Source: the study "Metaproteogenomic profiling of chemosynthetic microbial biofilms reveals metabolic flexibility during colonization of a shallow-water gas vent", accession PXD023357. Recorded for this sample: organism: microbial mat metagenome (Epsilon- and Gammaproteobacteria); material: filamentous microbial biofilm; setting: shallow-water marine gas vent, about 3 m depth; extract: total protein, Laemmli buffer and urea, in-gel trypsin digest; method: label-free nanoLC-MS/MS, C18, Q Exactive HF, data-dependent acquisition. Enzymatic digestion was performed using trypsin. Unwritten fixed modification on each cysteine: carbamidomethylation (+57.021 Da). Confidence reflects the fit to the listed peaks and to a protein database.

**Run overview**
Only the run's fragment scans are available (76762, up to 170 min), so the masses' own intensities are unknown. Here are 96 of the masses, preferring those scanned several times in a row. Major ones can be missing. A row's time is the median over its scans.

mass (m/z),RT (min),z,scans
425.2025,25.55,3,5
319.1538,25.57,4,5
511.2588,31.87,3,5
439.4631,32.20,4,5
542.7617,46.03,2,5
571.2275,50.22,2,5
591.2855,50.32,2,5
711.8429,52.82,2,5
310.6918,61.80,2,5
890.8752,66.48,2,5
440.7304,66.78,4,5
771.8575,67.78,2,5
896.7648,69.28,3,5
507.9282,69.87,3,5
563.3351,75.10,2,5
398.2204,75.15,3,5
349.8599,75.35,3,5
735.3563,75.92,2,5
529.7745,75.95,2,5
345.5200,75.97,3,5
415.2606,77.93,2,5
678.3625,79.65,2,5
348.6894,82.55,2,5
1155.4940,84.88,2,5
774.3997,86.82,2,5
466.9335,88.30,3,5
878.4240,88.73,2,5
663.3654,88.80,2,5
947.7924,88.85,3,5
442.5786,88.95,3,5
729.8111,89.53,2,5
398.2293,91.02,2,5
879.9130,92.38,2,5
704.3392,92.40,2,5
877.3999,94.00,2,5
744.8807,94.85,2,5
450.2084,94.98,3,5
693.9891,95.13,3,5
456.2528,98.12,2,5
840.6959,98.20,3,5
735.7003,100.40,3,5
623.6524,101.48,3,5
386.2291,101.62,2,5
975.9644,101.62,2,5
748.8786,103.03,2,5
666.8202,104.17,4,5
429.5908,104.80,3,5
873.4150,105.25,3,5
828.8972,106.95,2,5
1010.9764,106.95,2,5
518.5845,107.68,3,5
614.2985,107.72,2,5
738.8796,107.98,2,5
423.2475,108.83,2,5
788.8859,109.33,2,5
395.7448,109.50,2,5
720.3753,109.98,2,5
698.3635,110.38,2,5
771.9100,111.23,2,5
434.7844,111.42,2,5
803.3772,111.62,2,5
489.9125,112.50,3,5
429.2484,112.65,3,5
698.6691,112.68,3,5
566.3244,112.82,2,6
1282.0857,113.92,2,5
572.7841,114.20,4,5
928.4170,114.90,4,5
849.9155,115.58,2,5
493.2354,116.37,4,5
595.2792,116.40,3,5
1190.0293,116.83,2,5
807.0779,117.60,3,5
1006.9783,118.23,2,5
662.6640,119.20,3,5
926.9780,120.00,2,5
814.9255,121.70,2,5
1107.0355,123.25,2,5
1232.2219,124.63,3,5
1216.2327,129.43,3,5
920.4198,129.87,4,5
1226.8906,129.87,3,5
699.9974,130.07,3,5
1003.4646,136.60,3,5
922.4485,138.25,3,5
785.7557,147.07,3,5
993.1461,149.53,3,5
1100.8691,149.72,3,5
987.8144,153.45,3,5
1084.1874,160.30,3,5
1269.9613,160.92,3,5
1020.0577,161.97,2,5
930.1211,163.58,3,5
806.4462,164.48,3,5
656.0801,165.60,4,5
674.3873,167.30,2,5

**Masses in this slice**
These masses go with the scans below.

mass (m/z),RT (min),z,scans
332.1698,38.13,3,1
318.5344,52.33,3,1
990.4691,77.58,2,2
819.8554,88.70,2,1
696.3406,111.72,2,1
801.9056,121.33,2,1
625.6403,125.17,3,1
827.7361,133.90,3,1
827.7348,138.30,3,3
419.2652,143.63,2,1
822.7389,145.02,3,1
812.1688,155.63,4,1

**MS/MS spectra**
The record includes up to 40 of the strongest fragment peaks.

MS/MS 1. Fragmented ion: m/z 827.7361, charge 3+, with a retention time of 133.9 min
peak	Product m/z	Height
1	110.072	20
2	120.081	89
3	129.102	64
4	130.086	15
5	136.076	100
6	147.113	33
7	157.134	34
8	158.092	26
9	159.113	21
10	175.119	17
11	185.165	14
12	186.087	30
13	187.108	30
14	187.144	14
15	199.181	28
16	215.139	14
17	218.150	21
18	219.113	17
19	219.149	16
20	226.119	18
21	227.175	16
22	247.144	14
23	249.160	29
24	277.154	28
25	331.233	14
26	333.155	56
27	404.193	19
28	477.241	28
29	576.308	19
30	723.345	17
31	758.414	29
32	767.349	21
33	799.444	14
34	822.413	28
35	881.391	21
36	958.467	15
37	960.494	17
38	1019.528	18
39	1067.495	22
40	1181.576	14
Assignment: NAFAVDMAM[+15.9949]GGSSNTVLHM[+15.9949]LAIAK (50%) / NAFAVDM[+15.9949]AMGGSSNTVLHM[+15.9949]LAIAK (35%)
Positional isomers that this scan does not fully resolve.
Labelled peaks for the first candidate: immonium F = 120.081, y1-H2O = 129.102, b3 = 333.155, y1 = 147.113, b2 = 186.087, y16-H2O²⁺ = 822.413, a2 = 158.092, y2 = 218.150, immonium H = 110.072, b4 = 404.193, y1-NH3 = 130.086, y3 = 331.233, y7 = 799.444

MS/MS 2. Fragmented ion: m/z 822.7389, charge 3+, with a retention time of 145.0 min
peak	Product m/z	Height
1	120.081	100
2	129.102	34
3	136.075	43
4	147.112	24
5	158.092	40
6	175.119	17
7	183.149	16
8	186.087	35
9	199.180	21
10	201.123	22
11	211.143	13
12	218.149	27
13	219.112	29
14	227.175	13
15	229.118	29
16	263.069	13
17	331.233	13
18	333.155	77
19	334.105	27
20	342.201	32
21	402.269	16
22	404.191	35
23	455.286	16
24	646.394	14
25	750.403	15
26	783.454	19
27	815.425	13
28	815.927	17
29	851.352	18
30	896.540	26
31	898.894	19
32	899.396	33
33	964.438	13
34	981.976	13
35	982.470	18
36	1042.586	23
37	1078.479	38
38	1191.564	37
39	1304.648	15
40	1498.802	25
Assignment: NAFAVDM[+15.9949]AMGGSSNTVLHMLAIAK at M+1 (90%) / NAFAVDMAM[+15.9949]GGSSNTVLHMLAIAK at M+1 (5%)
Positional isomers that this scan does not fully resolve.
Labelled peaks for the first candidate: immonium F = 120.081, b3 = 333.155, a2 = 158.092, b2 = 186.087, b4 = 404.191, y1-H2O = 129.102, int AF = 219.112, int DM[+15.9949]A = 334.105, y2 = 218.149, y8 = 896.540, y15 = 1498.802, y1 = 147.112, y2-NH3 = 201.123, y7 = 783.454, y19²⁺ 13C = 982.470, y16²⁺ 13C = 815.927, y4 = 402.269, y6 = 646.394, y16²⁺ = 815.425, y19²⁺ = 981.976, int DM[+15.9949] = 263.069, y3 = 331.233

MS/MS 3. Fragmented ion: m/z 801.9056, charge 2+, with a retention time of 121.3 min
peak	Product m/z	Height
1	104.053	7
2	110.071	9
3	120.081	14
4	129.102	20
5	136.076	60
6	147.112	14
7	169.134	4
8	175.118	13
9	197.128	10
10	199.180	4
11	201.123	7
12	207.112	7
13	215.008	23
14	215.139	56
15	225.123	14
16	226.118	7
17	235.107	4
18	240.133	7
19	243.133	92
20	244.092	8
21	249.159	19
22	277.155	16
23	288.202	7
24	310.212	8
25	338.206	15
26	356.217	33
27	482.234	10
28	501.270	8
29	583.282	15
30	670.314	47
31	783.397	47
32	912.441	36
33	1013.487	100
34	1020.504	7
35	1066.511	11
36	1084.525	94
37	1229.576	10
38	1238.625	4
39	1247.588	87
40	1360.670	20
Assignment: ELLYATELSTSGYR (99%)
Labelled peaks: y9 = 1013.487, y10 = 1084.525, b2 = 243.133, y11 = 1247.588, immonium Y = 136.076, a2 = 215.139, y7 = 783.397, y6 = 670.314, y8 = 912.441, b3 = 356.217, y12 = 1360.670, int LY-CO = 249.159, int LY = 277.155, b3-H2O = 338.206, y5 = 583.282, b2-H2O = 225.123, y1 = 175.118, y10-H2O = 1066.511, y11-H2O = 1229.576, y4 = 482.234, b4-H2O = 501.270, int LS = 201.123, int YA-CO = 207.112, int YA = 235.107

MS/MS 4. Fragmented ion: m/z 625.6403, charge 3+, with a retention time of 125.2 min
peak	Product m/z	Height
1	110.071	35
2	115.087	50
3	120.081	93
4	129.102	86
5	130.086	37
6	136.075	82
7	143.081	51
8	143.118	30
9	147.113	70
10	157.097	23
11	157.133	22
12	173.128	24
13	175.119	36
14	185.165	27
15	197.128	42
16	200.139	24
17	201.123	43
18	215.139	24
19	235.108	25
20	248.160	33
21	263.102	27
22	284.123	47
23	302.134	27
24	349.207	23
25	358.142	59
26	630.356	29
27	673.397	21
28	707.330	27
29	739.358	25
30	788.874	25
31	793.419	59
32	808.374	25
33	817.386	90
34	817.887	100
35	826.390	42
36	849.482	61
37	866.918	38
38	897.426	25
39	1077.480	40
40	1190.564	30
Assignment: AAVGADSIISAASFQDTTK + a sodium ion in place of a proton (+21.982 Da) (site open) (90%)
Labelled peaks: y16²⁺ 13C = 817.887, immonium F = 120.081, y16²⁺ = 817.386, y1-H2O = 129.102, y1 = 147.113, b2 = 143.081, a2 = 115.087, y7 = 826.390, y17²⁺ = 866.918, y1-NH3 = 130.086, y2 = 248.160, b8 = 707.330, y15²⁺ = 788.874, y7-H2O = 808.374, y8 = 897.426, y6 = 739.358, y3 = 349.207

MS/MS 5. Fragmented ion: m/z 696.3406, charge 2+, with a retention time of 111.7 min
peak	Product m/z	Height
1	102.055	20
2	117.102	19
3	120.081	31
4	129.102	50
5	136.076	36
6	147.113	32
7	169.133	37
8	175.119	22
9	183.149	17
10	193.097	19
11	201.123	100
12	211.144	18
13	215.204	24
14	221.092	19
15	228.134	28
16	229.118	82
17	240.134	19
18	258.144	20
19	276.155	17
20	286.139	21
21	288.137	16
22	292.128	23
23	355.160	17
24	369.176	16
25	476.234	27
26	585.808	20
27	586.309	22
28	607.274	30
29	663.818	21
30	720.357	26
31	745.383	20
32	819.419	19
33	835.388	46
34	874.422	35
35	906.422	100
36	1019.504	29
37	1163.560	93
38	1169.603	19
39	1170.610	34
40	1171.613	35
Assignment: VEGSIADIMAEEK (99%)
Labelled peaks: y8 = 906.422, a2 = 201.123, y11 = 1163.560, b2 = 229.118, y1-H2O = 129.102, y7 = 835.388, y1 = 147.113, y5 = 607.274, y9 = 1019.504, y4 = 476.234, y6 = 720.357, b3 = 286.139, immonium E = 102.055, a3 = 258.144, b4-H2O = 355.160, y2 = 276.155

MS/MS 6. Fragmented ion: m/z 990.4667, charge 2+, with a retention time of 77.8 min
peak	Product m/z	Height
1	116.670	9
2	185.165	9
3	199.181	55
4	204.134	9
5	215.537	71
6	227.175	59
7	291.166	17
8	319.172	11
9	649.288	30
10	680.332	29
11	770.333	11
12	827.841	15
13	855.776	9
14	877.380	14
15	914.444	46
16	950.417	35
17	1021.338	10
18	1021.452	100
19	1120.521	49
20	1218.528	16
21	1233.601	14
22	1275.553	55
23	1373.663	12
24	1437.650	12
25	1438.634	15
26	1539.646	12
Assignment: IIVDTYGGSCPHGGGAFSGK (99%)
Labelled peaks: b2 = 227.175, a2 = 199.181, y14 = 1275.553, y10 = 914.444, y8 = 680.332, y3 = 291.166, y13 = 1218.528, y17²⁺ = 827.841, y18²⁺ = 877.380, y16 = 1539.646, y16²⁺ = 770.333, y2 = 204.134

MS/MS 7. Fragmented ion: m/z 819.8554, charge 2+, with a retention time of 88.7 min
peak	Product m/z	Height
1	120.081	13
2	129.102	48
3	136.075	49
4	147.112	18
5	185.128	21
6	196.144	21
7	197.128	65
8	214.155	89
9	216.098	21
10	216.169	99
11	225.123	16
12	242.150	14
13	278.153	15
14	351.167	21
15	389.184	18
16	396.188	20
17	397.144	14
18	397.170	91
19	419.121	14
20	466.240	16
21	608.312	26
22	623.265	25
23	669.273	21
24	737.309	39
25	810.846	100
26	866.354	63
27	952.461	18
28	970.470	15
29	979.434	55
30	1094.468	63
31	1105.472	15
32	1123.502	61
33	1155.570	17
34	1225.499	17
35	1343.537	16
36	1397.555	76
Assignment: no confident match

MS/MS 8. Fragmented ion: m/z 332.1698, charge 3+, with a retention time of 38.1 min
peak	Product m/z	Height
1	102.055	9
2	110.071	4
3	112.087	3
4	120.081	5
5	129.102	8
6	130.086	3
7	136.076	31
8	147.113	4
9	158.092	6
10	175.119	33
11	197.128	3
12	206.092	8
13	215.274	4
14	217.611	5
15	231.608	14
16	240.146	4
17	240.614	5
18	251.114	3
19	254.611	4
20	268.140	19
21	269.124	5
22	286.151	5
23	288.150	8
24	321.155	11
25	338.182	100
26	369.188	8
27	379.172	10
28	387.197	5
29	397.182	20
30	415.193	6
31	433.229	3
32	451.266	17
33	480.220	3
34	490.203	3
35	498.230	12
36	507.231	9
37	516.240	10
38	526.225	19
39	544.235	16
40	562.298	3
Assignment: EREELYR (99%)
Labelled peaks: y2 = 338.182, y1 = 175.119, immonium Y = 136.076, b3-H2O = 397.182, b2-H2O = 268.140, b4-H2O = 526.225, y3 = 451.266, b4 = 544.235, y2-NH3 = 321.155, a4 = 516.240, a1 = 102.055, b3 = 415.193, y1-NH3 = 158.092, b2-NH3 = 269.124, b2 = 286.151, a3 = 387.197, y4-H2O = 562.298, immonium R-NH3 = 112.087, y6²⁺ = 433.229

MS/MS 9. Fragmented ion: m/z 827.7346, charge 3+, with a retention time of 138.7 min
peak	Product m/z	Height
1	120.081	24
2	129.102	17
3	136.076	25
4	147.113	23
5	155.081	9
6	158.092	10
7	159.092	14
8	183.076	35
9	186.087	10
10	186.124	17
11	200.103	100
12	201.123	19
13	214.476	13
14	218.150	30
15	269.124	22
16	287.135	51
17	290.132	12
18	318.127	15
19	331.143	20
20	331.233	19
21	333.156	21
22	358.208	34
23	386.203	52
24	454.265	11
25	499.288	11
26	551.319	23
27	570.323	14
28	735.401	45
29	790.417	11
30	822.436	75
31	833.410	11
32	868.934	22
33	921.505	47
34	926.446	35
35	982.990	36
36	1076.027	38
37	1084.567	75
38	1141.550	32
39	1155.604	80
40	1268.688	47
Assignment: NAFAVDMAM[+15.9949]GGSSNTVLHM[+15.9949]LAIAK (30%) / NAFAVDM[+15.9949]AMGGSSNTVLHM[+15.9949]LAIAK (20%) / NAFAVDM[+15.9949]AM[+15.9949]GGSSNTVLHMLAIAK (10%)
Positional isomers that this scan does not fully resolve.
Labelled peaks for the first candidate: y2 = 218.150, immonium F = 120.081, y1 = 147.113, b3 = 333.156, y2-NH3 = 201.123, y3 = 331.233, y1-H2O = 129.102, b2 = 186.087, a2 = 158.092

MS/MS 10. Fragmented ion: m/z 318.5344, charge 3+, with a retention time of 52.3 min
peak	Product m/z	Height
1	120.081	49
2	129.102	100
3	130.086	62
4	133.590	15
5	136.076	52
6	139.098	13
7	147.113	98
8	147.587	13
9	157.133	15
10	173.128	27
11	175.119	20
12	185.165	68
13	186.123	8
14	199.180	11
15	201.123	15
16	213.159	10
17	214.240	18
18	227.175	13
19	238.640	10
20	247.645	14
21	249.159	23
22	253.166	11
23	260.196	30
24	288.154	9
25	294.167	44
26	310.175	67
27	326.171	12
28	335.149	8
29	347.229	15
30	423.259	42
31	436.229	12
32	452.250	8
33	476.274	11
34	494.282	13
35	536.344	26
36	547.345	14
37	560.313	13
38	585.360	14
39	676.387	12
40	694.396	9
Assignment: RHLSLSIK (99%)
Labelled peaks: y1-H2O = 129.102, y1 = 147.113, y1-NH3 = 130.086, b2 = 294.167, y2 = 260.196, y3 = 347.229, b4²⁺ = 247.645, y5 = 547.345, b4 = 494.282, b2²⁺ = 147.587, b6-H2O = 676.387, b4-H2O = 476.274, b4-H2O²⁺ = 238.640, b6 = 694.396, int SLS = 288.154

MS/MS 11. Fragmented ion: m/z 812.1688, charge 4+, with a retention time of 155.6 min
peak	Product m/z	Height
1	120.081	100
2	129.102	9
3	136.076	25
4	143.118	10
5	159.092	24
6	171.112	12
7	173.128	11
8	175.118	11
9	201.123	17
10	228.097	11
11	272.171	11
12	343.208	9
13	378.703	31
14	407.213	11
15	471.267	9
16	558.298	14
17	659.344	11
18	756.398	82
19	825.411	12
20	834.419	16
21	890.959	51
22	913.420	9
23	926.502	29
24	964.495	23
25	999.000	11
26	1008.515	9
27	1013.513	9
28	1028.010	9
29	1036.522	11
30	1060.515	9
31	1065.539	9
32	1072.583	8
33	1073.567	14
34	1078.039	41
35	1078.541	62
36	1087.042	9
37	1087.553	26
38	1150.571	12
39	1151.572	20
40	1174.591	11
Assignment: SLITFWQHHPGLSYLFSGTFIGPTSQAPR (99%)
Labelled peaks: immonium F = 120.081, y7 = 756.398, b19-H2O²⁺ 13C = 1078.541, b15²⁺ = 890.959, b19-H2O²⁺ = 1078.039, y7²⁺ = 378.703, y9 = 926.502, immonium Y = 136.076, immonium W = 159.092, b16²⁺ = 964.495, b20-H2O²⁺ = 1151.572, b2 = 201.123, b14²⁺ = 834.419, y5 = 558.298, y10 = 1073.567, int GL = 171.112, b9 = 1150.571, b14-H2O²⁺ = 825.411, b17-H2O²⁺ = 999.000, b18²⁺ = 1036.522, y8²⁺ = 407.213, a2 = 173.128, y1 = 175.118, y2 = 272.171, y6 = 659.344, int GL-CO = 143.118, y3 = 343.208, b19²⁺ = 1087.042, y4 = 471.267, b8 = 1013.513, b18-NH3²⁺ = 1028.010

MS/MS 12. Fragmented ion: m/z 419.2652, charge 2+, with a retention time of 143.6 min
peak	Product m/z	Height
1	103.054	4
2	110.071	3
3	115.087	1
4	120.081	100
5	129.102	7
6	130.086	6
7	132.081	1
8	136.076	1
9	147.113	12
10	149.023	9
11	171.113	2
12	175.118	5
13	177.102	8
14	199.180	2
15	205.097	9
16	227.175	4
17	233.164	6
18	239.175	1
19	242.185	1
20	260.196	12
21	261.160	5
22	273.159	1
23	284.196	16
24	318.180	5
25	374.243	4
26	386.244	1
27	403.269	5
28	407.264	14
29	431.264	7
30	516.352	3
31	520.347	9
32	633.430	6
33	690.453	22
Assignment: FGLLFLK (99%)
Labelled peaks: immonium F = 120.081, y6 = 690.453, int GLL = 284.196, y3 = 407.264, y2 = 260.196, y1 = 147.113, b2 = 205.097, y4 = 520.347, a2 = 177.102, b4 = 431.264, y1-H2O = 129.102, int LF-CO = 233.164, y5 = 633.430, y1-NH3 = 130.086, int LF = 261.160, b3 = 318.180, a4 = 403.269, int LL = 227.175, int LLF = 374.243, int LL-CO = 199.180, int GL = 171.113, y2-H2O = 242.185

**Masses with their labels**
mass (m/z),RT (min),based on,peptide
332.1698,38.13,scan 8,EREELYR
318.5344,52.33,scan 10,RHLSLSIK
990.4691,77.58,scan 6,IIVDTYGGSCPHGGGAFSGK
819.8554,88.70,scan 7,unassigned
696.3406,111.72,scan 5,VEGSIADIMAEEK
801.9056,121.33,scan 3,ELLYATELSTSGYR
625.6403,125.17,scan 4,"AAVGADSIISAASFQDTTK and a sodium ion in place of a proton (+21.982 Da), position not fixed by the fragments"
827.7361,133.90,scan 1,NAFAVDMAM[+15.9949]GGSSNTVLHM[+15.9949]LAIAK (site uncertain)
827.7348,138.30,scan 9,NAFAVDMAM[+15.9949]GGSSNTVLHM[+15.9949]LAIAK (only a guess)
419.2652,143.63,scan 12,FGLLFLK
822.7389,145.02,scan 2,NAFAVDM[+15.9949]AMGGSSNTVLHMLAIAK at M+1 (site uncertain)
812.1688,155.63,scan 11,SLITFWQHHPGLSYLFSGTFIGPTSQAPR